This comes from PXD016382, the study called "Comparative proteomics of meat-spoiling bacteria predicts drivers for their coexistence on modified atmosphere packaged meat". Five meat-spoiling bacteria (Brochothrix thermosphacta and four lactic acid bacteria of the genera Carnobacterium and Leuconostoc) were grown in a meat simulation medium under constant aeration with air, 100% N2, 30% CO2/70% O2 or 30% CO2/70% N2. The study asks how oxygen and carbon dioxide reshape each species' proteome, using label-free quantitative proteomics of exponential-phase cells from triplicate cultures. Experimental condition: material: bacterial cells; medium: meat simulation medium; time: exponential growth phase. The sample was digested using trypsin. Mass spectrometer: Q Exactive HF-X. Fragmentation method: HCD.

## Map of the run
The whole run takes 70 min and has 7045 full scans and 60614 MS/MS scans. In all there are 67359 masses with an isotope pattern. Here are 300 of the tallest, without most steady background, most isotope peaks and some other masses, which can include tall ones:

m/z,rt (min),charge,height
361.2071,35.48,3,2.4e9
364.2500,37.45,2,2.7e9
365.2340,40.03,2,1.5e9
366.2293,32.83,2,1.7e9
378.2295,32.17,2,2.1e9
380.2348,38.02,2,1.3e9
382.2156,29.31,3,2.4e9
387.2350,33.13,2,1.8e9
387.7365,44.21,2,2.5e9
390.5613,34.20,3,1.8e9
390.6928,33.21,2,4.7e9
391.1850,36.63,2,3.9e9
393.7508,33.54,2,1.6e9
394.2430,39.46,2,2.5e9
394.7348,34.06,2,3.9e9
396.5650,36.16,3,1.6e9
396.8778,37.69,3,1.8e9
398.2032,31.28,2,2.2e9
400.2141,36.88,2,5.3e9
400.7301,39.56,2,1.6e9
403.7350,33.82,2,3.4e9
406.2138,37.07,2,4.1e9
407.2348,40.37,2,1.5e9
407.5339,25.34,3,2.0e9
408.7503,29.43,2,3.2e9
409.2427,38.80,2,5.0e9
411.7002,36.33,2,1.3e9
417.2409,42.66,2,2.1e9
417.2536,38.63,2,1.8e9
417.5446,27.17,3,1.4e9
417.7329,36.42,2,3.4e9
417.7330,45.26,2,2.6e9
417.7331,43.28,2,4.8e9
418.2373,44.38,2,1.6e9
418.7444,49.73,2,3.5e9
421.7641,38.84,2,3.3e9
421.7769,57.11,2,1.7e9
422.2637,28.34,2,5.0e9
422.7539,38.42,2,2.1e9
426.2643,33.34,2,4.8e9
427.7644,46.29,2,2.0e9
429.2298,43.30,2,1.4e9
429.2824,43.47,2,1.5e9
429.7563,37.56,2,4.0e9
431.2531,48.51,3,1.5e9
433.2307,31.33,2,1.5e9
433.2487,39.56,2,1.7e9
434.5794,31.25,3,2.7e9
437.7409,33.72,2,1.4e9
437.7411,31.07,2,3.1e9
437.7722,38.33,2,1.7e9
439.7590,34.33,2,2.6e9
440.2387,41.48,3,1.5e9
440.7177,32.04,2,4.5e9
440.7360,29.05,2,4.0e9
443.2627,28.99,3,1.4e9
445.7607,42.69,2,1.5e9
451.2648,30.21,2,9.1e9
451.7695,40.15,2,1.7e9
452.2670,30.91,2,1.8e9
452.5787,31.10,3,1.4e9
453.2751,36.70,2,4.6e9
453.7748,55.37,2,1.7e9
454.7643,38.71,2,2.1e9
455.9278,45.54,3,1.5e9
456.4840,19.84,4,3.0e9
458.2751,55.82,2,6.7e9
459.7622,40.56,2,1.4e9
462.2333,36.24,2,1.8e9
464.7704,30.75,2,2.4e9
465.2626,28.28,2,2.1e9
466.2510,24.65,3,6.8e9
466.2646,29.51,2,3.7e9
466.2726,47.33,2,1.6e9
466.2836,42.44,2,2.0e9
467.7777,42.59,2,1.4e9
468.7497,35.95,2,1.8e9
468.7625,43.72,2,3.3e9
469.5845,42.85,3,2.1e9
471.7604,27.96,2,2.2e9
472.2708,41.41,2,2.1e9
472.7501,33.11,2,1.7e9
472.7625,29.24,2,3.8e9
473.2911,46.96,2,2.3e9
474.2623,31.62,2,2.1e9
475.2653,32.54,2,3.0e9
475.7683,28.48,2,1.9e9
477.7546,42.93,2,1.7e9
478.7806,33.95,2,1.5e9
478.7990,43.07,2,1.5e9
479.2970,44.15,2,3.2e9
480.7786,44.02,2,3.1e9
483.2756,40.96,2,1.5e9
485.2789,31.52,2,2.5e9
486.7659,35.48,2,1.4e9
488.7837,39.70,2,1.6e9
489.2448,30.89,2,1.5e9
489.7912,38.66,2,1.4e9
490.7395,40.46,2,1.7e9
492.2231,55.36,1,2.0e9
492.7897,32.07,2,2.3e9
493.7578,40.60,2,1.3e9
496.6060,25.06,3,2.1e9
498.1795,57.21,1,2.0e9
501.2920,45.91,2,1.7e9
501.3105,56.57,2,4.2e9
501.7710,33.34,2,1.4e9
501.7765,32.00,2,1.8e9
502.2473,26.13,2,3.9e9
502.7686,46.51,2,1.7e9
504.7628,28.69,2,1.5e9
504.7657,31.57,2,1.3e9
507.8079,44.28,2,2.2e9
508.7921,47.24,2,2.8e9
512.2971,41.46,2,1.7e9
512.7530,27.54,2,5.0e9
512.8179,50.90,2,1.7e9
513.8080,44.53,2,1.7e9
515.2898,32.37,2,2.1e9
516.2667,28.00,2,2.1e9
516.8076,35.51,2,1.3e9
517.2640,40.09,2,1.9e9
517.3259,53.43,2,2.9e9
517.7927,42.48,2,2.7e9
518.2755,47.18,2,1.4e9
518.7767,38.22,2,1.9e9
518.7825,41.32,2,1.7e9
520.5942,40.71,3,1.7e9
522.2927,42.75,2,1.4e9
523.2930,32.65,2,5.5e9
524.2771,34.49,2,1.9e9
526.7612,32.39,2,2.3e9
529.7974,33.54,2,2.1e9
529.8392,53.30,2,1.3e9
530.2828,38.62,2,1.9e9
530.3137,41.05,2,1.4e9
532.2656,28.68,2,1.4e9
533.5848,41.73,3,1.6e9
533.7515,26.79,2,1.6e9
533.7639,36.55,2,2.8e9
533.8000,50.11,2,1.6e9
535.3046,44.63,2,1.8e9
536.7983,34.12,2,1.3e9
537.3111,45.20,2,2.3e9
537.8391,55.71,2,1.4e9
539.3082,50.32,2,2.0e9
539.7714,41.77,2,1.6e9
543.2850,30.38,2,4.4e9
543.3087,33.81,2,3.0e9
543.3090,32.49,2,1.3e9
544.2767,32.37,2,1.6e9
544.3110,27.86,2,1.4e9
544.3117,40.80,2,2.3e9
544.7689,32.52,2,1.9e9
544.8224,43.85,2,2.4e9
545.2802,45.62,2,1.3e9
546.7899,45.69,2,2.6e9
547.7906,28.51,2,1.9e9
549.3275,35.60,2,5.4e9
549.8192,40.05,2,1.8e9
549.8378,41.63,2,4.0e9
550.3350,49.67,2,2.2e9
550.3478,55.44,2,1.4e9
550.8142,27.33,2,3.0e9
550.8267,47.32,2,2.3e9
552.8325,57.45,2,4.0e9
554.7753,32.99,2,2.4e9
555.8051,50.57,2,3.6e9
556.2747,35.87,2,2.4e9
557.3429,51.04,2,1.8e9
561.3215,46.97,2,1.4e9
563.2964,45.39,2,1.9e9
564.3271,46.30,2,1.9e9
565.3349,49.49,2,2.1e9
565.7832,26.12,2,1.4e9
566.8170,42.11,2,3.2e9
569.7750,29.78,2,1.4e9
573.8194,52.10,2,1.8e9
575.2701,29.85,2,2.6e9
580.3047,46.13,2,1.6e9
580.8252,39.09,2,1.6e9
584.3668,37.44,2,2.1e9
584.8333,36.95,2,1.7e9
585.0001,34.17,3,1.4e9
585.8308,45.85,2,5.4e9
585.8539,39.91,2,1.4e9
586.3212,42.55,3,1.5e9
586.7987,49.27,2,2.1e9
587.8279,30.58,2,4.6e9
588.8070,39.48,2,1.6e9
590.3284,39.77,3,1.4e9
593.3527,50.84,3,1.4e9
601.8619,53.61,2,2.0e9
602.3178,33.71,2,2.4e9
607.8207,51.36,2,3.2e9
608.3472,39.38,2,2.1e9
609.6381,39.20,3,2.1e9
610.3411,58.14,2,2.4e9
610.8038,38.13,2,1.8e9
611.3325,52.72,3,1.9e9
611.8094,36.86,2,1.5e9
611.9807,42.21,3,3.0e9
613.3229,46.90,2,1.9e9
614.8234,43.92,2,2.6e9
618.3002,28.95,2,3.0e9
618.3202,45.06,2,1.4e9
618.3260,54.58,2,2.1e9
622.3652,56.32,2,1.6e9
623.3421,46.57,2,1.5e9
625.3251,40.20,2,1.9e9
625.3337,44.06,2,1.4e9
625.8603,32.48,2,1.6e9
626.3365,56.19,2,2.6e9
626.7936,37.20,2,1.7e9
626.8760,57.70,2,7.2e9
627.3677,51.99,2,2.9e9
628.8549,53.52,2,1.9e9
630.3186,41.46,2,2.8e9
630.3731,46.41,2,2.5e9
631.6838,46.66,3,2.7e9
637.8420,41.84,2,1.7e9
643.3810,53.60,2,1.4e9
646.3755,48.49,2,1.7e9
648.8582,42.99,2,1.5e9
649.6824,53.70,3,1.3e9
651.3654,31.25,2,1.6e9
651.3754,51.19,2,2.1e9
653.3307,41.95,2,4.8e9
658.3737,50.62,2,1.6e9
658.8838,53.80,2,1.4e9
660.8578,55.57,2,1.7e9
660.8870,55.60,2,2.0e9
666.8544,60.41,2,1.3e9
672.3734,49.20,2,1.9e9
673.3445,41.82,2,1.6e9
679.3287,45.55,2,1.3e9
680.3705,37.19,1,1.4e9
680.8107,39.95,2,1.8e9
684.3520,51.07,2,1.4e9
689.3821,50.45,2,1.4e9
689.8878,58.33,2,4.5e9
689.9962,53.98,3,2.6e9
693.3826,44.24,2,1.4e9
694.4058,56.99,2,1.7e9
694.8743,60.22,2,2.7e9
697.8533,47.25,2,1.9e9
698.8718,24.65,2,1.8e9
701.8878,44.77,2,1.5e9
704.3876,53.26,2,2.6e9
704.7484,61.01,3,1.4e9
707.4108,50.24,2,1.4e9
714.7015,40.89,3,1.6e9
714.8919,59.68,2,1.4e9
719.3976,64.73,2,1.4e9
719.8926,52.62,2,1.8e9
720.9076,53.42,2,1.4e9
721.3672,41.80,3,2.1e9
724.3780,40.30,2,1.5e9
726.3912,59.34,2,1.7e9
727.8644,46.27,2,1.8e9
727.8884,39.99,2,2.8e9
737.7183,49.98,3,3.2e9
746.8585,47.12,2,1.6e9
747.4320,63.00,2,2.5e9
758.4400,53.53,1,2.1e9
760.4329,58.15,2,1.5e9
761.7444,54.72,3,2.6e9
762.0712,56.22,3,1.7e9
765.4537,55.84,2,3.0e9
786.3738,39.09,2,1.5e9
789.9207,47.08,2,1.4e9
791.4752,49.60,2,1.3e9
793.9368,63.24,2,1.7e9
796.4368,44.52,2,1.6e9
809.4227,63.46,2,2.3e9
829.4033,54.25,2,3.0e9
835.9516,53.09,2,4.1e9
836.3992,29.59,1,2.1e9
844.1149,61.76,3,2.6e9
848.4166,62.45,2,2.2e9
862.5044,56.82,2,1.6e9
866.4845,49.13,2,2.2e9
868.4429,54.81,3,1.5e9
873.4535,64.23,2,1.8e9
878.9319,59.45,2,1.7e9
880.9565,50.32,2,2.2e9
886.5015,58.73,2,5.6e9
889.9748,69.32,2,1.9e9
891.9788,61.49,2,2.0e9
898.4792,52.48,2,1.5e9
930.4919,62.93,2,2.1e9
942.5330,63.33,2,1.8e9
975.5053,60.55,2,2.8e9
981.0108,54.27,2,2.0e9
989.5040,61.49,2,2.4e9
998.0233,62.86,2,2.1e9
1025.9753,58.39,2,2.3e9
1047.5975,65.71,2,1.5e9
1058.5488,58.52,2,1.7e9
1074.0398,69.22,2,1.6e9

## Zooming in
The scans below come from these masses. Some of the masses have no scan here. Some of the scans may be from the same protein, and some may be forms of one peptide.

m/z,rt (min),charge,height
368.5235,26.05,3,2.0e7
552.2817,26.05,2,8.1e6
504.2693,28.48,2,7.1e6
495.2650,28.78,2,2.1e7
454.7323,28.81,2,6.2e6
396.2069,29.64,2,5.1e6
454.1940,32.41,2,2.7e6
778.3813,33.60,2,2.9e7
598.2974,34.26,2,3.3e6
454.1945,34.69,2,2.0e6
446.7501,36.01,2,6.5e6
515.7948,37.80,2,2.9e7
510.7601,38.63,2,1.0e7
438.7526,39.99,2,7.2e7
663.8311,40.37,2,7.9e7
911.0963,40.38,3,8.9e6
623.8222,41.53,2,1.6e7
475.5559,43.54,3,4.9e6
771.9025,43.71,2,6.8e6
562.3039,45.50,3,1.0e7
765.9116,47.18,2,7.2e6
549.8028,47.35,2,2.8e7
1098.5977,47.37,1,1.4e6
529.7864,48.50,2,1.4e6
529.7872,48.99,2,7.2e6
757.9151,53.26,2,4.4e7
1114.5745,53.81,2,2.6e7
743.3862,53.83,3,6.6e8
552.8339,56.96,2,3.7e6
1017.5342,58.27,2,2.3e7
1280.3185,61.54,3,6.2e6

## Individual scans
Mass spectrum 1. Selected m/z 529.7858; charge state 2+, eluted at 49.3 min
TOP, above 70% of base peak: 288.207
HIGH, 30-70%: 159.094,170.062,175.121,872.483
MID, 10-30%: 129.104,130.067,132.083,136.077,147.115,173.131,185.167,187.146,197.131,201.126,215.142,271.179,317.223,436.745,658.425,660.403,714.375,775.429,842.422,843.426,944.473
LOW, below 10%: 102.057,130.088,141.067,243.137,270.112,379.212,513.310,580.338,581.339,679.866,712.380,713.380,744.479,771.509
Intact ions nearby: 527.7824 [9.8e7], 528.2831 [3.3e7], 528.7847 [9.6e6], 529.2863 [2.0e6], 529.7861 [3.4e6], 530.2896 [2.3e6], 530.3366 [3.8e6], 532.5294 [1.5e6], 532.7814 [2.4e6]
Proposed sequence: WPN(+0.98)GLETIK (prob. 99%)
From: Bifunctional oligoribonuclease/PAP phosphatase NrnA (KII88_03330, A0AB35FY30)
Assigned peaks:
- y1+, 147.115
- y6+, 660.403
- y7+, 775.429
- y8+, 872.483
- y8++, 436.745
- y1-H2O+, 129.104
- y1-NH3+, 130.088
- y7-H2O++, 379.212
- int. PN(+0.98)G, 270.112
- imm. E, 102.057
- imm. W, 159.094

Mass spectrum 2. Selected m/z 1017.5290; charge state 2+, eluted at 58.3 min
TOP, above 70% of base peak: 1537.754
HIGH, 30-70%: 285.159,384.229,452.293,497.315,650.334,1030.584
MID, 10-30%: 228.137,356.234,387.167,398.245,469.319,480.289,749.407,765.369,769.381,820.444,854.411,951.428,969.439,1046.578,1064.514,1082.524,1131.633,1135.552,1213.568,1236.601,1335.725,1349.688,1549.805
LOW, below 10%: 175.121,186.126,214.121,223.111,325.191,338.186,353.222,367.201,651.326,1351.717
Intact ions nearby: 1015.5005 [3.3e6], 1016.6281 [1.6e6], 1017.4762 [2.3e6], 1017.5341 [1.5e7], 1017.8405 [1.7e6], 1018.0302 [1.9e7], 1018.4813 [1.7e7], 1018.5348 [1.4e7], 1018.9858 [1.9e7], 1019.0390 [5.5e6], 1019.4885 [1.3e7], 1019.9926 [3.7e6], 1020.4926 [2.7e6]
Proposed sequence: IGLNVPNIMLDQTTGEYR (prob. 90%)
From: Large ribosomal subunit protein bL32 (rpmF, A0A9Q3SXM4)
Assigned peaks:
- y1+, 175.121
- y2+, 338.186
- y7+, 854.411
- y8+, 969.439
- y9+, 1082.524
- y10+, 1213.568
- y13+, 1537.754
- y13++, 769.381
- b4+, 398.245
- b5+, 497.315
- y8-H2O+, 951.428
- y9-H2O+, 1064.514
- b5-NH3+, 480.289
- a5+, 469.319
- int. GLN, 285.159
- int. PNI, 325.191
- int. GLNV, 384.229

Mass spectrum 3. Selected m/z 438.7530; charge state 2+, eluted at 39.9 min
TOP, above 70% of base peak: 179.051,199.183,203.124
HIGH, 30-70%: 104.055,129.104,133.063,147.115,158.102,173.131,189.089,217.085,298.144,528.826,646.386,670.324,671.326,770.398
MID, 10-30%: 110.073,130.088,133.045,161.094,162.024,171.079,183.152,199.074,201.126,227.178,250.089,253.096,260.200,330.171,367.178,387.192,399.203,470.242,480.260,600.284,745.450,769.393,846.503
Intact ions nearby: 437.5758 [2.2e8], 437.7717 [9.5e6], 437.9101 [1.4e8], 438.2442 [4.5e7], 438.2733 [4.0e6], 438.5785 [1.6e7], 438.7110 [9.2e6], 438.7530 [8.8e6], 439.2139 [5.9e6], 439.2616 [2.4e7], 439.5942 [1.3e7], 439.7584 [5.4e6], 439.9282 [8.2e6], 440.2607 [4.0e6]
Proposed sequence: MVDSALIK (prob. 98%)
From: Bifunctional oligoribonuclease/PAP phosphatase NrnA (KII88_03330, A0AB35FY30)
Assigned peaks:
- y1+, 147.115
- y2+, 260.200
- y6+, 646.386
- y7+, 745.450
- y1-NH3+, 130.088
- a2+, 203.124
- imm. M, 104.055

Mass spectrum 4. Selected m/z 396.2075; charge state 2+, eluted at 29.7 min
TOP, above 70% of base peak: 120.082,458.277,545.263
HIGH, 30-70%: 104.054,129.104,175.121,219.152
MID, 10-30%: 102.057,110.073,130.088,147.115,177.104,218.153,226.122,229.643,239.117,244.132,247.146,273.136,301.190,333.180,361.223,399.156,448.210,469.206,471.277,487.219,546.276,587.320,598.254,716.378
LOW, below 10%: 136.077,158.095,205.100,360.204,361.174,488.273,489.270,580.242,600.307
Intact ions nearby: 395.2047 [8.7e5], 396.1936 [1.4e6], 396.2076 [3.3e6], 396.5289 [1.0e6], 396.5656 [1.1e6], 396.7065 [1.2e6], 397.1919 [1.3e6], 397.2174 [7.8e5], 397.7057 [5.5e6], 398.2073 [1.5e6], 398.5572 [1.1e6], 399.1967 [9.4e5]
Proposed sequence: VFPDGEK (prob. 95%)
From: Nucleoside triphosphate/diphosphate phosphatase (C122C_0361, A0A9Q3SUJ9)
Assigned peaks:
- y1+, 147.115
- y3+, 333.180
- y4+, 448.210
- y5+, 545.263
- y5++, 273.136
- b2+, 247.146
- y1-H2O+, 129.104
- y1-NH3+, 130.088
- a2+, 219.152
- int. PDGE, 399.156
- imm. E, 102.057
- imm. F, 120.082

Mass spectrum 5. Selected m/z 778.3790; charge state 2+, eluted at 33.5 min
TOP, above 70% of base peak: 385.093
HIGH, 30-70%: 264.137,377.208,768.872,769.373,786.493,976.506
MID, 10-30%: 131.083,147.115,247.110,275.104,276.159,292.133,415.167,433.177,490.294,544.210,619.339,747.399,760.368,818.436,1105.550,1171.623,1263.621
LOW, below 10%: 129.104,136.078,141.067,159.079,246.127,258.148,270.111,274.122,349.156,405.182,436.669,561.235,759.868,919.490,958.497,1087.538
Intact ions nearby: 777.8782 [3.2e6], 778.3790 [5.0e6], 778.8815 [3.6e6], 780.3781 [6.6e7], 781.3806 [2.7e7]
Proposed sequence: QYGTEGTAQEITEK via the M+1 peak (prob. 99%)
From: Bifunctional oligoribonuclease/PAP phosphatase NrnA (KII88_03330, A0AB35FY30)
Assigned peaks:
- y1+, 147.115
- y2+, 276.159
- y3+, 377.208
- y4+, 490.294
- y5+, 619.339
- y6+, 747.399
- y7+, 818.436
- y8+, 919.490
- y9+, 976.506
- y10+, 1105.550
- y12+, 1263.621
- b2+, 292.133
- b3+, 349.156
- y1-H2O+, 129.104
- y2-H2O+, 258.148
- y9-H2O+, 958.497
- y10-H2O+, 1087.538
- b2-H2O+, 274.122
- b2-NH3+, 275.104
- b4-NH3+, 433.177
- b5-H2O+, 561.235
- a2+, 264.137
- precursor-H2O++, 768.872
- int. GT-CO, 131.083
- int. GT-H2O, 141.067
- int. GT, 159.079
- imm. Y, 136.078
- precursor-H2O++ 13C, 769.373

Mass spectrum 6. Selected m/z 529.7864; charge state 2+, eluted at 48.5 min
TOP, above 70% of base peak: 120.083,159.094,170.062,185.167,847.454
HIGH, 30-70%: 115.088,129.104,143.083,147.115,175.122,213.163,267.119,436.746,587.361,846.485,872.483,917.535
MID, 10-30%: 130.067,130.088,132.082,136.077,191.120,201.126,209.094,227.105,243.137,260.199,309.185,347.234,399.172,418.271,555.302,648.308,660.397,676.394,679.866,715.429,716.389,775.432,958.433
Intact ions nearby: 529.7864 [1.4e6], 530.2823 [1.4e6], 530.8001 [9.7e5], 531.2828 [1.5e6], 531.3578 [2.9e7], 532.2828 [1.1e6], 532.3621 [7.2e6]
The same precursor as scan 1. Recurring here: that scan's y1+, y6+, y7+, y8+ and y8++.
Proposed sequence: WPN(+0.98)GLETIK (prob. 99%)
From: Bifunctional oligoribonuclease/PAP phosphatase NrnA (KII88_03330, A0AB35FY30)
Assigned peaks:
- y1+, 147.115
- y2+, 260.199
- y6+, 660.397
- y7+, 775.432
- y8+, 872.483
- y8++, 436.746
- b3+, 399.172
- y1-H2O+, 129.104
- y1-NH3+, 130.088
- imm. W, 159.094

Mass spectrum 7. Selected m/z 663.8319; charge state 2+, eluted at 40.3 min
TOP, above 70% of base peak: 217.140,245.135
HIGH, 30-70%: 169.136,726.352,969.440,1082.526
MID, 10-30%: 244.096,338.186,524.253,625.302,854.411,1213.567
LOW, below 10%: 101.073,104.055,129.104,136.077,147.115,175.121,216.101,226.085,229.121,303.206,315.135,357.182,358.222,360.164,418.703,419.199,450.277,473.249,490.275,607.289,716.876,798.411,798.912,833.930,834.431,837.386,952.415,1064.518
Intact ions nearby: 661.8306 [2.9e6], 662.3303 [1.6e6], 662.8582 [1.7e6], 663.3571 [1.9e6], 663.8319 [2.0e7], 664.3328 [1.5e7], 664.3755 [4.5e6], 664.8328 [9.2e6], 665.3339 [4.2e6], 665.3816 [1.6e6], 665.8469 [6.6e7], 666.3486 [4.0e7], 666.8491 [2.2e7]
Compared with scan 2, this peptide measures about 707.39 Da lighter. The peaks in common include that scan's y1+, y2+, y7+, y8+, y9+ and y10+.
Proposed sequence: IMLDQTTGEYR (prob. 99%)
From: Large ribosomal subunit protein bL32 (rpmF, A0A9Q3SXM4)
Assigned peaks:
- y1+, 175.121
- y2+, 338.186
- y4+, 524.253
- y5+, 625.302
- y6+, 726.352
- y7+, 854.411
- y8+, 969.440
- y9+, 1082.526
- y10+, 1213.567
- y10++, 607.289
- b2+, 245.135
- b3+, 358.222
- b4+, 473.249
- y7-NH3+, 837.386
- y7-H2O++, 418.703
- y7-NH3++, 419.199
- y8-NH3+, 952.415
- y9-H2O+, 1064.518
- a2+, 217.140
- int. DQ-CO, 216.101
- int. LD, 229.121
- int. DQ, 244.096
- int. LDQ, 357.182
- int. MLD, 360.164
- imm. Q, 101.073
- imm. M, 104.055
- imm. Y, 136.077

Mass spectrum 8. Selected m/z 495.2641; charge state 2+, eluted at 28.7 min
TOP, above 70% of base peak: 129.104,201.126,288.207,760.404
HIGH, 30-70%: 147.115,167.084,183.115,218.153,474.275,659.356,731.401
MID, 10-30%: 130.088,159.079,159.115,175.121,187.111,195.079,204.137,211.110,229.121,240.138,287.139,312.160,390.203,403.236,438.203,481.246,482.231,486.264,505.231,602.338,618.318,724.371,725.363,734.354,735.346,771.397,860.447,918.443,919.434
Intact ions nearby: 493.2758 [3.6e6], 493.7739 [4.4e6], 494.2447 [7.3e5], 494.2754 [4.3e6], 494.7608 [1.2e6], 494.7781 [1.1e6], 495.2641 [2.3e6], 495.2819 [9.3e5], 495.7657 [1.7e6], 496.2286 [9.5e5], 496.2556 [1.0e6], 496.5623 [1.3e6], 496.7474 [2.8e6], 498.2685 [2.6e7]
Proposed sequence: EVTGQADLR via the M+1 peak (prob. 90%)
From: Serine protease, DegP/HtrA, do-like (C122C_1567, A0A9Q3STX5)
Assigned peaks:
- y1+, 175.121
- y2+, 288.207
- y3+, 403.236
- y4+, 474.275
- y5+, 602.338
- y6+, 659.356
- y7+, 760.404
- b2+, 229.121
- b2-H2O+, 211.110
- b3-H2O+, 312.160
- a2+, 201.126
- int. TGQ, 287.139

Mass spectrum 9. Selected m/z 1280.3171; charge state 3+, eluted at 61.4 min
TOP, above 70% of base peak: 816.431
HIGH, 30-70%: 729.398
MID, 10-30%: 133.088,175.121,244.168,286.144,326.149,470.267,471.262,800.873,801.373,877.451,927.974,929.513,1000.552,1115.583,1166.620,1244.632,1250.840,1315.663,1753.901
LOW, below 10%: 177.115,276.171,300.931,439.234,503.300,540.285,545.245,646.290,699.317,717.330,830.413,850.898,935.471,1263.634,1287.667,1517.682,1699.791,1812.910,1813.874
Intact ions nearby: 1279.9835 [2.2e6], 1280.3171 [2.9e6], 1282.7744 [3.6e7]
Proposed sequence: DGLMGATALSTMAHGGEVIGITPNNLAEDAISPEQVTR via the M+2 peak (prob. 99%)
From: Cytokinin riboside 5'-monophosphate phosphoribohydrolase (KIJ12_01270, A0A9Q3SWB9)
Assigned peaks:
- y1+, 175.121
- y2+, 276.171
- y4+, 503.300
- y6+, 729.398
- y7+, 816.431
- y8+, 929.513
- y9+, 1000.552
- y10+, 1115.583
- y11+, 1244.632
- y12+, 1315.663
- y16+, 1753.901
- y16++, 877.451
- y17++, 927.974
- b3+, 286.144
- b6+, 545.245
- b7+, 646.290
- b8+, 717.330
- b9+, 830.413
- b17++, 800.873
- b18+, 1699.791
- b8-H2O+, 699.317
- int. PNN, 326.149
- int. PNNL, 439.234
- b17++ 13C, 801.373

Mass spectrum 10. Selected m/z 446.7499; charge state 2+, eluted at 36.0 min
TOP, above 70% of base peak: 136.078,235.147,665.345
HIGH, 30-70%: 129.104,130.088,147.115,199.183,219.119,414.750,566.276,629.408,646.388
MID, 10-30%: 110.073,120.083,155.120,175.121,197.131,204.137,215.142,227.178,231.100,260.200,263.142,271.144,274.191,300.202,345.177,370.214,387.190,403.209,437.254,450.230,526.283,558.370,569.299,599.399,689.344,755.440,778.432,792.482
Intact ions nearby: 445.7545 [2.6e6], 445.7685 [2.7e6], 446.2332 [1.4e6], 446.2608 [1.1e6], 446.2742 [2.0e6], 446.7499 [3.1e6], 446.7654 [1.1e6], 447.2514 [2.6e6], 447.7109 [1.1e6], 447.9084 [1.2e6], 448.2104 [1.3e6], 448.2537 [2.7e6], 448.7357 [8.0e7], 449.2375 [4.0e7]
Compared with scan 3, the neutral mass is about 15.99 Da heavier. Recurring here: that scan's y1+, y2+ and y6+.
Proposed sequence: M(+15.99)VDSALIK (prob. 90%)
From: Bifunctional oligoribonuclease/PAP phosphatase NrnA (KII88_03330, A0AB35FY30)
Assigned peaks:
- y1+, 147.115
- y2+, 260.200
- y6+, 646.388
- y1-NH3+, 130.088
- a2+, 219.119

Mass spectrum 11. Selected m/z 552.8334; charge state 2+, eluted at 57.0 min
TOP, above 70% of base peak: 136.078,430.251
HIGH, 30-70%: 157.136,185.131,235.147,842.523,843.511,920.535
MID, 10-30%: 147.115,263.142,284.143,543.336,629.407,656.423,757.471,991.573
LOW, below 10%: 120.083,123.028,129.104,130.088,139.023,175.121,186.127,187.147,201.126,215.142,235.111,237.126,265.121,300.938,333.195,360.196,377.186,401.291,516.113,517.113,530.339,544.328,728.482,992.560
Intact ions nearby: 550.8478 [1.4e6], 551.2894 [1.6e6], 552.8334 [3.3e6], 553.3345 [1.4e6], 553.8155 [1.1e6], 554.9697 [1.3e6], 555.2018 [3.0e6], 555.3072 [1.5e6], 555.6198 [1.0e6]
Proposed sequence: LAYTILPWK (prob. 99%)
From: Glycerol uptake facilitator protein (C122C_1867, A0ABM9UZ33)
Assigned peaks:
- y1+, 147.115
- y2+, 333.195
- y3+, 430.251
- y4+, 543.336
- y5+, 656.423
- y6+, 757.471
- y7+, 920.535
- y8+, 991.573
- b2+, 185.131
- y1-H2O+, 129.104
- y1-NH3+, 130.088
- a2+, 157.136
- int. TI-CO, 187.147
- int. TI, 215.142
- int. AY, 235.111
- int. YT-CO, 237.126
- int. YT, 265.121
- int. PW, 284.143
- imm. Y, 136.078
Probable second peptide in the scan: YVNVVELLR, 2+, precursor 552.83. Ions: y1+ 175.121, b2+ 263.142, b3+ 377.186, y3+ 401.291, y4+ 530.339, y5+ 629.407, y7+ 842.523

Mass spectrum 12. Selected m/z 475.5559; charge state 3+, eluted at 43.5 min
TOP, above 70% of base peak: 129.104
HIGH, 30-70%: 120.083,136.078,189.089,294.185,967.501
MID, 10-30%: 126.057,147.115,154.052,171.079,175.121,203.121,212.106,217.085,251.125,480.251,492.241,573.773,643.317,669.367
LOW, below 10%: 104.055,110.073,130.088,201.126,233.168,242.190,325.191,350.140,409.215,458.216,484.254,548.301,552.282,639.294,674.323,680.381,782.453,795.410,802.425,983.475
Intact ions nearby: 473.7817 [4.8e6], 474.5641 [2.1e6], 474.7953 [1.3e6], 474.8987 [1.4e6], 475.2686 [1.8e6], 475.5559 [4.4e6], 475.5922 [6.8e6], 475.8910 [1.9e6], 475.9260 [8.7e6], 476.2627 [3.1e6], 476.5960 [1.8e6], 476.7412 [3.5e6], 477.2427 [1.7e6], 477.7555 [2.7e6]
Proposed sequence: FMYGMDKETFR (prob. 99%)
From: Bifunctional oligoribonuclease/PAP phosphatase NrnA (KII88_03330, A0AB35FY30)
Assigned peaks:
- y1+, 175.121
- y4+, 552.282
- y5+, 680.381
- y6+, 795.410
- y8+, 983.475
- y8++, 492.241
- y9++, 573.773
- y10++, 639.294
- y3-H2O++, 203.121
- a2+, 251.125
- imm. M, 104.055
- imm. F, 120.083
- imm. Y, 136.078
Probable second peptide in the scan: SEIKPNIYADFK, 3+, precursor 475.59. Ions: y1+ 147.115, b2+ 217.085, y2+ 294.185, y3+ 409.215, y4+ 480.251, y5+ 643.317, b6+ 669.367, b7+ 782.453, y8+ 967.501

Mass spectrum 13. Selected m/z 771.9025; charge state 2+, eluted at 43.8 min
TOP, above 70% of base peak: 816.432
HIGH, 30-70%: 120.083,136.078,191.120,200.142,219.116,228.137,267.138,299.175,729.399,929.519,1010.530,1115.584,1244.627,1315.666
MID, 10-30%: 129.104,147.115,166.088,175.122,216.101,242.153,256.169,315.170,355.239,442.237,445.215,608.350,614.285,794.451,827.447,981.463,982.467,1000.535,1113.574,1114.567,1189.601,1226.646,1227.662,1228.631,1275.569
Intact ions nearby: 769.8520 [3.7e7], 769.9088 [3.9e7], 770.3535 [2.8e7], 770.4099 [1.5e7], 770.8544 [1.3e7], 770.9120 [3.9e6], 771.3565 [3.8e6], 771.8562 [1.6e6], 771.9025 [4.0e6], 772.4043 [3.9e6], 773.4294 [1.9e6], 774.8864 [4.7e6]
Proposed sequence: NLAEDAISPEQVTR (prob. 99%)
From: Cytokinin riboside 5'-monophosphate phosphoribohydrolase (KIJ12_01270, A0A9Q3SWB9)
Assigned peaks:
- y1+, 175.122
- y6+, 729.399
- y7+, 816.432
- y8+, 929.519
- y10+, 1115.584
- y11+, 1244.627
- y12+, 1315.666
- b2+, 228.137
- b3+, 299.175
- b6+, 614.285
- a2+, 200.142

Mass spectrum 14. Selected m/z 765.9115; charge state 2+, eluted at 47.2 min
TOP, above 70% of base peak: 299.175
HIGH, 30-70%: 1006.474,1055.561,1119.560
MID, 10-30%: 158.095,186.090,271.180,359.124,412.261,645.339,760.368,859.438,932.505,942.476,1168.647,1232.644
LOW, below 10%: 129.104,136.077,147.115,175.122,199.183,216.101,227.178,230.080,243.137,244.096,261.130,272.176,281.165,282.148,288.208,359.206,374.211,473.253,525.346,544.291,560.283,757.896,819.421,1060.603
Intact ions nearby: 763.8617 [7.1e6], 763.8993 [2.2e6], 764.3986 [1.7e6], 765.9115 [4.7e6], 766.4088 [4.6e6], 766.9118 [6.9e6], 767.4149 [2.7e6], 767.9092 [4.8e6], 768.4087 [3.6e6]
Proposed sequence: NALIIM(+15.99)VDTANSPR (prob. 99%)
From: Bifunctional oligoribonuclease/PAP phosphatase NrnA (KII88_03330, A0AB35FY30)
Assigned peaks:
- y1+, 175.122
- y2+, 272.176
- y3+, 359.206
- y4+, 473.253
- y5+, 544.291
- y6+, 645.339
- y7+, 760.368
- y8+, 859.438
- y9+, 1006.474
- y10+, 1119.560
- y10++, 560.283
- y11+, 1232.644
- b2+, 186.090
- b3+, 299.175
- b4+, 412.261
- b5+, 525.346
- y9-CH4SO+, 942.476
- y10-CH4SO+, 1055.561
- y11-CH4SO+, 1168.647
- b3-H2O+, 281.165
- b3-NH3+, 282.148
- a2+, 158.095
- a3+, 271.180
- int. LI-CO, 199.183
- int. LI, 227.178
- int. IM(+15.99), 261.130
Probable second peptide in the scan: NDELKLTVDDLEK, 2+, precursor 766.41. Ions: y1+ 147.115, b2+ 230.080, b3+ 359.124, y7+ 819.421, y8+ 932.505, y9+ 1060.603

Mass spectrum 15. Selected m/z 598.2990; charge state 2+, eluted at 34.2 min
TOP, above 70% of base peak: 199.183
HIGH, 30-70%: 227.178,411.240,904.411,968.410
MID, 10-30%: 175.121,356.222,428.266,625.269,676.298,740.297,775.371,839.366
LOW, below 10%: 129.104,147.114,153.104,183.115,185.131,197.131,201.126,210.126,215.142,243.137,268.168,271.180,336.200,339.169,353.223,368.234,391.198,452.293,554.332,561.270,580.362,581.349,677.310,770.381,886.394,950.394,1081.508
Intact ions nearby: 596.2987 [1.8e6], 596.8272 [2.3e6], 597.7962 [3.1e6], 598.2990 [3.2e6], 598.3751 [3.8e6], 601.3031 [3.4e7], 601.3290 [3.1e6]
Proposed sequence: LIEVDSM(+15.99)SER via the M+1 peak (prob. 99%)
From: Cytokinin riboside 5'-monophosphate phosphoribohydrolase (KIJ12_01270, A0A9Q3SWB9)
Assigned peaks:
- y1+, 175.121
- y3+, 391.198
- y5+, 625.269
- y6+, 740.297
- y7+, 839.366
- y8+, 968.410
- b2+, 227.178
- b3+, 356.222
- y5-CH4SO+, 561.270
- y6-CH4SO+, 676.298
- y7-CH4SO+, 775.371
- y8-CH4SO+, 904.411
- y8-H2O+, 950.394
- a2+, 199.183
- int. IE-CO, 215.142
- int. IE, 243.137

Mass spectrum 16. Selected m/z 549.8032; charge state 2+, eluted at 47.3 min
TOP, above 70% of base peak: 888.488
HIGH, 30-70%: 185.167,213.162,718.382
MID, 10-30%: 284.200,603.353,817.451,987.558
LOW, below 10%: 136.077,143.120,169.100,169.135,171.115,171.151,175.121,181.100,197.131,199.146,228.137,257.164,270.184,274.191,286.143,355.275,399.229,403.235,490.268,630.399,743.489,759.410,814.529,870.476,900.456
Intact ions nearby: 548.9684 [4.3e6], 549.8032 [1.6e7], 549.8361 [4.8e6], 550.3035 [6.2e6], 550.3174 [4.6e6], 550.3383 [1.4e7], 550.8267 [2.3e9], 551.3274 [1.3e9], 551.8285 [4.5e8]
Proposed sequence: VVSELFNYK (prob. 90%)
From: Bifunctional oligoribonuclease/PAP phosphatase NrnA (KII88_03330, A0AB35FY30)
Assigned peaks:
- y4++, 286.143
- y7+, 900.456
- b2+, 199.146
- a2+, 171.151
- imm. Y, 136.077

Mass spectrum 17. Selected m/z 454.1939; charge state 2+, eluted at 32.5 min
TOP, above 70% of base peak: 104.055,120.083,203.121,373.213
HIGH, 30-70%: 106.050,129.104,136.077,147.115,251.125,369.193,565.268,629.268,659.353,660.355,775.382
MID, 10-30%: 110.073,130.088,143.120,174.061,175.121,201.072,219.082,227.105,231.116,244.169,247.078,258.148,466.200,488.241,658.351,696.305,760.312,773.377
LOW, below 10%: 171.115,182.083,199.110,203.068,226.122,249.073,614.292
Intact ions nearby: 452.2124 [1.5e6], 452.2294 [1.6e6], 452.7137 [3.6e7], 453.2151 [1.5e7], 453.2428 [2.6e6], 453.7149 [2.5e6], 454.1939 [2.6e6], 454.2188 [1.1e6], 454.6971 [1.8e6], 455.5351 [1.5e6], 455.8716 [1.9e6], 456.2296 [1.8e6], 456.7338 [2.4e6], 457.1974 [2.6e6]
Proposed sequence: FMYGM(+15.99)DK (prob. 99%)
From: Bifunctional oligoribonuclease/PAP phosphatase NrnA (KII88_03330, A0AB35FY30)
Assigned peaks:
- y1+, 147.115
- y4+, 466.200
- y5+, 629.268
- y6+, 760.312
- y1-H2O+, 129.104
- y1-NH3+, 130.088
- y6-CH4SO+, 696.305
- a2+, 251.125
- imm. M, 104.055
- imm. F, 120.083
- imm. Y, 136.077

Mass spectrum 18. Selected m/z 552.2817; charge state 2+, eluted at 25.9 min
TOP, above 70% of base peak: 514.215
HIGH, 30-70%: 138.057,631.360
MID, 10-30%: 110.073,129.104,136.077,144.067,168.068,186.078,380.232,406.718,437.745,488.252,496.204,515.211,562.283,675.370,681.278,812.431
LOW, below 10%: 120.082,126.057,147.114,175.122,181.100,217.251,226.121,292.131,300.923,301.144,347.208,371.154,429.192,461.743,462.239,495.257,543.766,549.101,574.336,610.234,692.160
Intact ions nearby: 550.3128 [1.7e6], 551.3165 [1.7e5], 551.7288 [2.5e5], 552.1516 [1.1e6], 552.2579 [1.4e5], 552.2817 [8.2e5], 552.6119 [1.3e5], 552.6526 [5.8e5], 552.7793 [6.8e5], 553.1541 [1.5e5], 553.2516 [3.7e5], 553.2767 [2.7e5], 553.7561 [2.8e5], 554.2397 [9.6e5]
Proposed sequence: YQHLMQQR (prob. 98%)
From: Nucleoside triphosphate/diphosphate phosphatase (C122C_0361, A0A9Q3SUJ9)
Assigned peaks:
- y1+, 175.122
- y4+, 562.283
- y5+, 675.370
- y6+, 812.431
- y6++, 406.718
- b2+, 292.131
- b3+, 429.192
- y7-NH3++, 462.239
- precursor-NH3++, 543.766
- imm. H, 110.073
- imm. Y, 136.077

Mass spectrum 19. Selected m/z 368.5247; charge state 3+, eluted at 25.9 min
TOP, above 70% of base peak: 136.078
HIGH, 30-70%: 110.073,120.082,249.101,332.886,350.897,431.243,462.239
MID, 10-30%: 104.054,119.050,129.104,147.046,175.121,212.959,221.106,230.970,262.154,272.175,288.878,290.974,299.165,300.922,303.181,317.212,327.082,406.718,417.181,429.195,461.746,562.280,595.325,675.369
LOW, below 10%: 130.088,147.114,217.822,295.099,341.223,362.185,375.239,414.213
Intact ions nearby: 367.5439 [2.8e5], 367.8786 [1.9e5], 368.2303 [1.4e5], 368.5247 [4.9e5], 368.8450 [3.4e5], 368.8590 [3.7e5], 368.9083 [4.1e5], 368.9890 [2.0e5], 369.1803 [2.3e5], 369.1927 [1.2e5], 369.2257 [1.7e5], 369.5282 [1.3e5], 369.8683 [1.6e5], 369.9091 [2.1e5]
Same neutral mass as scan 18, at another charge and at about the same time. Shared peaks include scan 18's b3+, y1+, y4+, y5+ and y6++.
Proposed sequence: YQHLMQQR (prob. 99%)
From: Nucleoside triphosphate/diphosphate phosphatase (C122C_0361, A0A9Q3SUJ9)
Assigned peaks:
- y1+, 175.121
- y2+, 303.181
- y3+, 431.243
- y4+, 562.280
- y5+, 675.369
- y6++, 406.718
- b3+, 429.195
- y3-NH3+, 414.213
- y7-NH3++, 462.239
- imm. M, 104.054
- imm. H, 110.073
- imm. Y, 136.078

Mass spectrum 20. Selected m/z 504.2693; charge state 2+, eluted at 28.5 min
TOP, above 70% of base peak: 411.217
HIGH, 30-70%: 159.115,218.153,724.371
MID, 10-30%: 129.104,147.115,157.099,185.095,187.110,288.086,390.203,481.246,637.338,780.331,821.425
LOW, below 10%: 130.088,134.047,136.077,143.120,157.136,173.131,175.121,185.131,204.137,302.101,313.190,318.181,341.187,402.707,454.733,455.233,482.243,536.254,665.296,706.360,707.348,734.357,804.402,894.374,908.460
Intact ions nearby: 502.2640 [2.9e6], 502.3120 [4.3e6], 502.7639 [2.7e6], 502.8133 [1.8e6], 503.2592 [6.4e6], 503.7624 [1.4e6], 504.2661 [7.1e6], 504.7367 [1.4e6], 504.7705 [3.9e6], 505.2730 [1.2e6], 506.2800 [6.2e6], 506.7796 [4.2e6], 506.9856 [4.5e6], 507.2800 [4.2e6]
Proposed sequence: VSPSGVYNGK (prob. 99%)
From: Large ribosomal subunit protein bL32 (rpmF, A0A9Q3SXM4)
Assigned peaks:
- y1+, 147.115
- y2+, 204.137
- y3+, 318.181
- y4+, 481.246
- y6+, 637.338
- y7+, 724.371
- y8+, 821.425
- y8++, 411.217
- y9+, 908.460
- y9++, 454.733
- b2+, 187.110
- b8+, 804.402
- y1-H2O+, 129.104
- y1-NH3+, 130.088
- y7-H2O+, 706.360
- y7-NH3+, 707.348
- y8-NH3++, 402.707
- a2+, 159.115
- int. GV, 157.099
- int. SP, 185.095
- int. PSGV, 341.187
- imm. Y, 136.077
- y9++ 13C, 455.233
Probable second peptide in the scan: LNDEEMTR, 2+, precursor 504.23. Ions: y1+ 175.121, y4+ 536.254, y5+ 665.296, y6+ 780.331, y7+ 894.374

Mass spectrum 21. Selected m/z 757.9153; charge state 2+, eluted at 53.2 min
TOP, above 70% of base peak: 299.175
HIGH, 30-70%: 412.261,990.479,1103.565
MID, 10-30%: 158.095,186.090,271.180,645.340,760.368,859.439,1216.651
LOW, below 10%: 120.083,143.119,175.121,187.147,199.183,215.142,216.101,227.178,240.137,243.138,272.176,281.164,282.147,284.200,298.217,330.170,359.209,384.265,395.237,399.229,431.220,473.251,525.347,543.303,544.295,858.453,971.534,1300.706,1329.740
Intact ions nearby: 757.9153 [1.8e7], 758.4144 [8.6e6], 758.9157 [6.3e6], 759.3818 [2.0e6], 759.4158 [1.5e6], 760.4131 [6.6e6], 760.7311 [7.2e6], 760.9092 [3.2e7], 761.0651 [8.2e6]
Relative to scan 14, this peptide measures about 15.99 Da lighter. Recurring here: scan 14's y1+, y2+, y3+, y4+, y5+, y6+, y7+ and y8+. Shifted by that mass: that scan's y9+ to 990.479, y10+ to 1103.565, y11+ to 1216.651.
Proposed sequence: NALIIMVDTANSPR (prob. 99%)
From: Bifunctional oligoribonuclease/PAP phosphatase NrnA (KII88_03330, A0AB35FY30)
Assigned peaks:
- y1+, 175.121
- y2+, 272.176
- y3+, 359.209
- y4+, 473.251
- y5+, 544.295
- y6+, 645.340
- y7+, 760.368
- y8+, 859.439
- y9+, 990.479
- y10+, 1103.565
- y11+, 1216.651
- y12+, 1329.740
- b2+, 186.090
- b3+, 299.175
- b4+, 412.261
- b5+, 525.347
- b9+, 971.534
- b3-H2O+, 281.164
- b3-NH3+, 282.147
- b4-NH3+, 395.237
- a2+, 158.095
- a3+, 271.180
- a4+, 384.265
- int. LI-CO, 199.183
- int. LI, 227.178
- int. ALI, 298.217

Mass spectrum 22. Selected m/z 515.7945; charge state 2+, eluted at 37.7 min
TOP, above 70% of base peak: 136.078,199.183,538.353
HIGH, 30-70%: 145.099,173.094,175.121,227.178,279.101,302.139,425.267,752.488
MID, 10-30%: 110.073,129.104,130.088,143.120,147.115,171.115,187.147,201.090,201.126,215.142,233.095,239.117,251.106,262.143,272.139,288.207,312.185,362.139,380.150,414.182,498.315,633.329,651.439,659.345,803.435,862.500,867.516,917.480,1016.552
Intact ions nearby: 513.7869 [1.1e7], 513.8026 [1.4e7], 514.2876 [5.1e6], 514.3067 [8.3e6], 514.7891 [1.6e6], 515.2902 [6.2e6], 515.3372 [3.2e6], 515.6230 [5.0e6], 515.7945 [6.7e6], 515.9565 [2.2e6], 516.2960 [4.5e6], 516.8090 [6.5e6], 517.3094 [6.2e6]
Proposed sequence: YDTIIIHR (prob. 99%)
From: Bifunctional oligoribonuclease/PAP phosphatase NrnA (KII88_03330, A0AB35FY30)
Assigned peaks:
- y1+, 175.121
- y2+, 312.185
- y3+, 425.267
- y4+, 538.353
- y5+, 651.439
- y6+, 752.488
- y7+, 867.516
- b2+, 279.101
- b3+, 380.150
- b3-H2O+, 362.139
- a2+, 251.106
- int. TI-CO, 187.147
- int. TI, 215.142
- imm. H, 110.073
- imm. Y, 136.078
Probable second peptide in the scan: LLTAEVNGINKEDK, 3+, precursor 515.29. Ions: y1+ 147.115, b2+ 227.178, y2+ 262.143, y5+ 633.329, y7+ 803.435, y8+ 917.480, y9+ 1016.552

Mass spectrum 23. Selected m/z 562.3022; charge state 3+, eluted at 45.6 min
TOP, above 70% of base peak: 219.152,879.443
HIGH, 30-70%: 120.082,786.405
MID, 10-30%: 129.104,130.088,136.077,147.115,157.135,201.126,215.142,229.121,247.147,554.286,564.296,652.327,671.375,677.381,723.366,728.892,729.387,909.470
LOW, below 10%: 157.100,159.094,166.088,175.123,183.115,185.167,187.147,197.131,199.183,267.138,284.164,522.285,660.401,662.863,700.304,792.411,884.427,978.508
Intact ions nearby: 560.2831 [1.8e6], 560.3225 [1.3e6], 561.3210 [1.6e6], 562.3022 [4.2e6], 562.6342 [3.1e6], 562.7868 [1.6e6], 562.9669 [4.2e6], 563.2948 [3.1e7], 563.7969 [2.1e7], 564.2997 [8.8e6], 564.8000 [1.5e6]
Proposed sequence: IDDQRWPNGLETIK (prob. 90%)
From: Bifunctional oligoribonuclease/PAP phosphatase NrnA (KII88_03330, A0AB35FY30)
Assigned peaks:
- y1+, 147.115
- y6+, 660.401
- y11++, 671.375
- y12++, 728.892
- y13++, 786.405
- b2+, 229.121
- y1-H2O+, 129.104
- y1-NH3+, 130.088
- y11-NH3++, 662.863
- a2+, 201.126
- int. RWPN, 554.286
- imm. W, 159.094

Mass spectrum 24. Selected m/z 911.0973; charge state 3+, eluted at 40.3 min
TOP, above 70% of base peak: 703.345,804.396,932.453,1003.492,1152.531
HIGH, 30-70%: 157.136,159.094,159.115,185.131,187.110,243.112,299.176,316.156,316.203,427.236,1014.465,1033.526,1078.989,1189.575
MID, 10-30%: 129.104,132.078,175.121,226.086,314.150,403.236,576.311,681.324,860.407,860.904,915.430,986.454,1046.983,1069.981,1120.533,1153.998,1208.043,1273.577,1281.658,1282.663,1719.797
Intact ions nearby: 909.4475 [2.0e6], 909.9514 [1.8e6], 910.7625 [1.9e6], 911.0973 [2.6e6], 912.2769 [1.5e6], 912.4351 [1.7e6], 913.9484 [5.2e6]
Proposed sequence: IANQFEGGGHPM(+15.99)ASGAWAQTGQDVER via the M+1 peak (prob. 95%)
From: Bifunctional oligoribonuclease/PAP phosphatase NrnA (KII88_03330, A0AB35FY30)
Assigned peaks:
- y1+, 175.121
- y3+, 403.236
- y7+, 804.396
- y8+, 932.453
- y9+, 1003.492
- y10+, 1189.575
- y16+, 1719.797
- y16++, 860.407
- y21++, 1078.989
- y22++, 1152.531
- y24++, 1273.577
- b2+, 185.131
- b3+, 299.176
- b4+, 427.236
- b6+, 703.345
- b20++, 1014.465
- y8-NH3+, 915.430
- y21-CH4SO++, 1046.983
- y21-H2O++, 1069.981
- y23-NH3++, 1208.043
- a2+, 157.136
- int. NQ, 243.112
- int. ANQ, 314.150
- imm. W, 159.094
- y16++ 13C, 860.904

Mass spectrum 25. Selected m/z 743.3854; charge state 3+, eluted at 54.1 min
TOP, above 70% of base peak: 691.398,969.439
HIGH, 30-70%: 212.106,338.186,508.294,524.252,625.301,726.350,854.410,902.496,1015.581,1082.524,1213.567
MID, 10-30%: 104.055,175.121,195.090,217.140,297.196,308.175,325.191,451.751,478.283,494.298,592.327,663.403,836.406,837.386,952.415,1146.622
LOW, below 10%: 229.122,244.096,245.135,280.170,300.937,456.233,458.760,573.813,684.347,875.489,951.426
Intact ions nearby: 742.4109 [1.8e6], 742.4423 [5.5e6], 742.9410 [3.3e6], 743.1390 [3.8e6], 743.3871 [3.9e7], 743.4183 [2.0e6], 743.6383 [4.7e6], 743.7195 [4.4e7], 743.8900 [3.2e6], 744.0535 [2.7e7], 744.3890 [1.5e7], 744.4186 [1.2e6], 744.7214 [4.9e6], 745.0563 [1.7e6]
Against scan 2, the neutral mass is about 194.09 Da heavier. Shared peaks include scan 2's y1+, y2+, y7+, y8+, y9+ and y10+. Shifted by that mass: scan 2's b4+ to 592.327 (b6+ here), b5+ to 691.398 (b7+ here).
Proposed sequence: GHIGLNVPNIMLDQTTGEYR (prob. 99%)
From: Large ribosomal subunit protein bL32 (rpmF, A0A9Q3SXM4)
Assigned peaks:
- y1+, 175.121
- y2+, 338.186
- y4+, 524.252
- y5+, 625.301
- y6+, 726.350
- y7+, 854.410
- y8+, 969.439
- y9+, 1082.524
- y10+, 1213.567
- b2+, 195.090
- b3+, 308.175
- b5+, 478.283
- b6+, 592.327
- b7+, 691.398
- b9+, 902.496
- b9++, 451.751
- b10+, 1015.581
- b10++, 508.294
- b11+, 1146.622
- b11++, 573.813
- y7-H2O+, 836.406
- y7-NH3+, 837.386
- y8-H2O+, 951.426
- y8-NH3+, 952.415
- a7+, 663.403
- int. PN, 212.106
- int. IM-CO, 217.140
- int. LD, 229.122
- int. DQ, 244.096
- int. IM, 245.135
- int. PNI, 325.191
- int. PNIM, 456.233
- int. PNIMLD, 684.347
- imm. M, 104.055

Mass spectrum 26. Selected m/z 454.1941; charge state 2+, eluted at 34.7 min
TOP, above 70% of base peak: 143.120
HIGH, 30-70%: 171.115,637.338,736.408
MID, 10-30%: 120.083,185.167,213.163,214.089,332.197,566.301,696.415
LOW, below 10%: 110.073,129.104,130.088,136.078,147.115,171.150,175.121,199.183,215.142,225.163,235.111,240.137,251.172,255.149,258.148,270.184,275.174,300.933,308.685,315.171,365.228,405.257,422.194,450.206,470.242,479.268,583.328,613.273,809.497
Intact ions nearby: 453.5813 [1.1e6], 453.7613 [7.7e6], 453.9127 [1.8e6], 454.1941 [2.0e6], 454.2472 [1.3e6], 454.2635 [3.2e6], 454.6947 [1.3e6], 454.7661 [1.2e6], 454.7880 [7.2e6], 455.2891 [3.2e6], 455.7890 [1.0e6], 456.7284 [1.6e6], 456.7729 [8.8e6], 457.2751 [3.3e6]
Proposed sequence: FM(+15.99)YGMDK (prob. 85%)
From: Bifunctional oligoribonuclease/PAP phosphatase NrnA (KII88_03330, A0AB35FY30)
Assigned peaks:
- y1+, 147.115
- y4+, 450.206
- y5+, 613.273
- y1-NH3+, 130.088
- imm. F, 120.083
- imm. Y, 136.078

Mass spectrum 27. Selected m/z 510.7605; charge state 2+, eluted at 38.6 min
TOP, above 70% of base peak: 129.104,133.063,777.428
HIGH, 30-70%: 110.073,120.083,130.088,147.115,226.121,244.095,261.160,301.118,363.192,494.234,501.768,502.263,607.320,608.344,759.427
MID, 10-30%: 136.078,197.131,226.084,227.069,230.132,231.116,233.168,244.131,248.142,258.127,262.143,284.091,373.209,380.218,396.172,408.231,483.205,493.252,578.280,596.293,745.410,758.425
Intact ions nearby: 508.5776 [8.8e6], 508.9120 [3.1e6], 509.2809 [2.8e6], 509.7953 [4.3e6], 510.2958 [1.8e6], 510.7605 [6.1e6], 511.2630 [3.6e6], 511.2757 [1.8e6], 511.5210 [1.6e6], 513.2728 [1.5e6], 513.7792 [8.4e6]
Proposed sequence: DQGLIMTDK (prob. 99%)
From: Bifunctional oligoribonuclease/PAP phosphatase NrnA (KII88_03330, A0AB35FY30)
Assigned peaks:
- y1+, 147.115
- y2+, 262.143
- y3+, 363.192
- y4+, 494.234
- y5+, 607.320
- y7+, 777.428
- b2+, 244.095
- b3+, 301.118
- y1-H2O+, 129.104
- y1-NH3+, 130.088
- y2-H2O+, 244.131
- b2-H2O+, 226.084
- b2-NH3+, 227.069
- b3-NH3+, 284.091

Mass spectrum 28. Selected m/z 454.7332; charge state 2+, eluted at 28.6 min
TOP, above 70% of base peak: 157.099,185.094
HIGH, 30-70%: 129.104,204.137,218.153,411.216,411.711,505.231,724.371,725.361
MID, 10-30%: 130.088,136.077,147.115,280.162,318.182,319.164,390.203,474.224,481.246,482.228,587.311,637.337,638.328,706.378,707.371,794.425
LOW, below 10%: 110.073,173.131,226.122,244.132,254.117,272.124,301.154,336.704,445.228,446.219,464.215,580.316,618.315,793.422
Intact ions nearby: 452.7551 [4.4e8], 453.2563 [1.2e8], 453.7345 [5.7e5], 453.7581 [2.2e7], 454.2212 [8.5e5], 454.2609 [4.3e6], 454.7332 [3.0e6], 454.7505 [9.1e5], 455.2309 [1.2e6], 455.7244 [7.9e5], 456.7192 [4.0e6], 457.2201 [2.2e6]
Relative to scan 20, this peptide measures about 99.07 Da lighter. The peaks in common include scan 20's y1+, y2+, y3+, y4+, y6+, y7+ and y8++.
Proposed sequence: SPSGVYNGK (prob. 99%)
From: Large ribosomal subunit protein bL32 (rpmF, A0A9Q3SXM4)
Assigned peaks:
- y1+, 147.115
- y2+, 204.137
- y3+, 318.182
- y4+, 481.246
- y5+, 580.316
- y6+, 637.337
- y7+, 724.371
- y8++, 411.216
- b2+, 185.094
- b3+, 272.124
- y1-H2O+, 129.104
- y1-NH3+, 130.088
- y3-NH3+, 301.154
- y4-NH3+, 464.215
- b3-H2O+, 254.117
- a2+, 157.099
- a3+, 244.132
- precursor-NH3++, 446.219
- imm. Y, 136.077

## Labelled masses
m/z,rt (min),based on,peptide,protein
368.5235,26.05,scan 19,YQHLMQQR,Nucleoside triphosphate/diphosphate phosphatase (A0A9Q3SUJ9)
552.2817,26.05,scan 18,YQHLMQQR,Nucleoside triphosphate/diphosphate phosphatase (A0A9Q3SUJ9)
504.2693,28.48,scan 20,VSPSGVYNGK,rpmF
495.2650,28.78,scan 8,EVTGQADLR via the M+1 peak,"Serine protease, DegP/HtrA, do-like (A0A9Q3STX5)"
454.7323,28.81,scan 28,SPSGVYNGK,rpmF
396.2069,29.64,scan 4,VFPDGEK,Nucleoside triphosphate/diphosphate phosphatase (A0A9Q3SUJ9)
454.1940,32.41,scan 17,FMYGM(+15.99)DK,Bifunctional oligoribonuclease/PAP phosphatase NrnA (A0AB35FY30)
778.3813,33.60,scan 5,QYGTEGTAQEITEK via the M+1 peak,Bifunctional oligoribonuclease/PAP phosphatase NrnA (A0AB35FY30)
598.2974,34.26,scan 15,LIEVDSM(+15.99)SER via the M+1 peak,Cytokinin riboside 5'-monophosphate phosphoribohydrolase (A0A9Q3SWB9)
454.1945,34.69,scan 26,FM(+15.99)YGMDK,Bifunctional oligoribonuclease/PAP phosphatase NrnA (A0AB35FY30)
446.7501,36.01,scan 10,M(+15.99)VDSALIK,Bifunctional oligoribonuclease/PAP phosphatase NrnA (A0AB35FY30)
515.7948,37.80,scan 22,YDTIIIHR,Bifunctional oligoribonuclease/PAP phosphatase NrnA (A0AB35FY30)
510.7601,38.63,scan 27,DQGLIMTDK,Bifunctional oligoribonuclease/PAP phosphatase NrnA (A0AB35FY30)
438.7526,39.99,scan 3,MVDSALIK,Bifunctional oligoribonuclease/PAP phosphatase NrnA (A0AB35FY30)
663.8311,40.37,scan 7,IMLDQTTGEYR,rpmF
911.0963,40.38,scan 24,IANQFEGGGHPM(+15.99)ASGAWAQTGQDVER via the M+1 peak,Bifunctional oligoribonuclease/PAP phosphatase NrnA (A0AB35FY30)
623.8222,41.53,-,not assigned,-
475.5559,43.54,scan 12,FMYGMDKETFR,Bifunctional oligoribonuclease/PAP phosphatase NrnA (A0AB35FY30)
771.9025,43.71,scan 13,NLAEDAISPEQVTR,Cytokinin riboside 5'-monophosphate phosphoribohydrolase (A0A9Q3SWB9)
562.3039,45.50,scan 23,IDDQRWPNGLETIK,Bifunctional oligoribonuclease/PAP phosphatase NrnA (A0AB35FY30)
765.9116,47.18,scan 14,NALIIM(+15.99)VDTANSPR,Bifunctional oligoribonuclease/PAP phosphatase NrnA (A0AB35FY30)
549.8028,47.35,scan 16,VVSELFNYK,Bifunctional oligoribonuclease/PAP phosphatase NrnA (A0AB35FY30)
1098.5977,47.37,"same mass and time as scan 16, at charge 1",VVSELFNYK,Bifunctional oligoribonuclease/PAP phosphatase NrnA (A0AB35FY30)
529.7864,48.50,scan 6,WPN(+0.98)GLETIK,Bifunctional oligoribonuclease/PAP phosphatase NrnA (A0AB35FY30)
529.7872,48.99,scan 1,WPN(+0.98)GLETIK,Bifunctional oligoribonuclease/PAP phosphatase NrnA (A0AB35FY30)
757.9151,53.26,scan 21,NALIIMVDTANSPR,Bifunctional oligoribonuclease/PAP phosphatase NrnA (A0AB35FY30)
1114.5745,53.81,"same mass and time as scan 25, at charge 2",GHIGLNVPNIMLDQTTGEYR,rpmF
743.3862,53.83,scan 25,GHIGLNVPNIMLDQTTGEYR,rpmF
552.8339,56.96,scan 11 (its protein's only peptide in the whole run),LAYTILPWK,Glycerol uptake facilitator protein (A0ABM9UZ33) (rests on one peptide)
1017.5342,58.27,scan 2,IGLNVPNIMLDQTTGEYR,rpmF
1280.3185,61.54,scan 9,DGLMGATALSTMAHGGEVIGITPNNLAEDAISPEQVTR via the M+2 peak,Cytokinin riboside 5'-monophosphate phosphoribohydrolase (A0A9Q3SWB9)

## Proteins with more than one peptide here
- Scans 1, 3, 5, 6, 10, 12, 14, 16, 17, 21, 22, 23, 24, 26 and 27: 11 peptides of Bifunctional oligoribonuclease/PAP phosphatase NrnA (KII88_03330, A0AB35FY30). These scans cover residues 15-22, 80-107, 143-151, 167-186, 282-307 and 311-332 of its 338 residues.
- Scans 2, 7, 20, 25 and 28: 5 peptides of Large ribosomal subunit protein bL32 (rpmF, A0A9Q3SXM4). These scans cover residues 18-37 and 42-51 of its 57 residues.
- Scans 4, 18 and 19: 2 peptides of Nucleoside triphosphate/diphosphate phosphatase (C122C_0361, A0A9Q3SUJ9). These scans cover residues 116-122 and 177-184 of its 189 residues.
- Scans 9, 13 and 15: 3 peptides of Cytokinin riboside 5'-monophosphate phosphoribohydrolase (KIJ12_01270, A0A9Q3SWB9). These scans cover residues 45-92 of its 191 residues.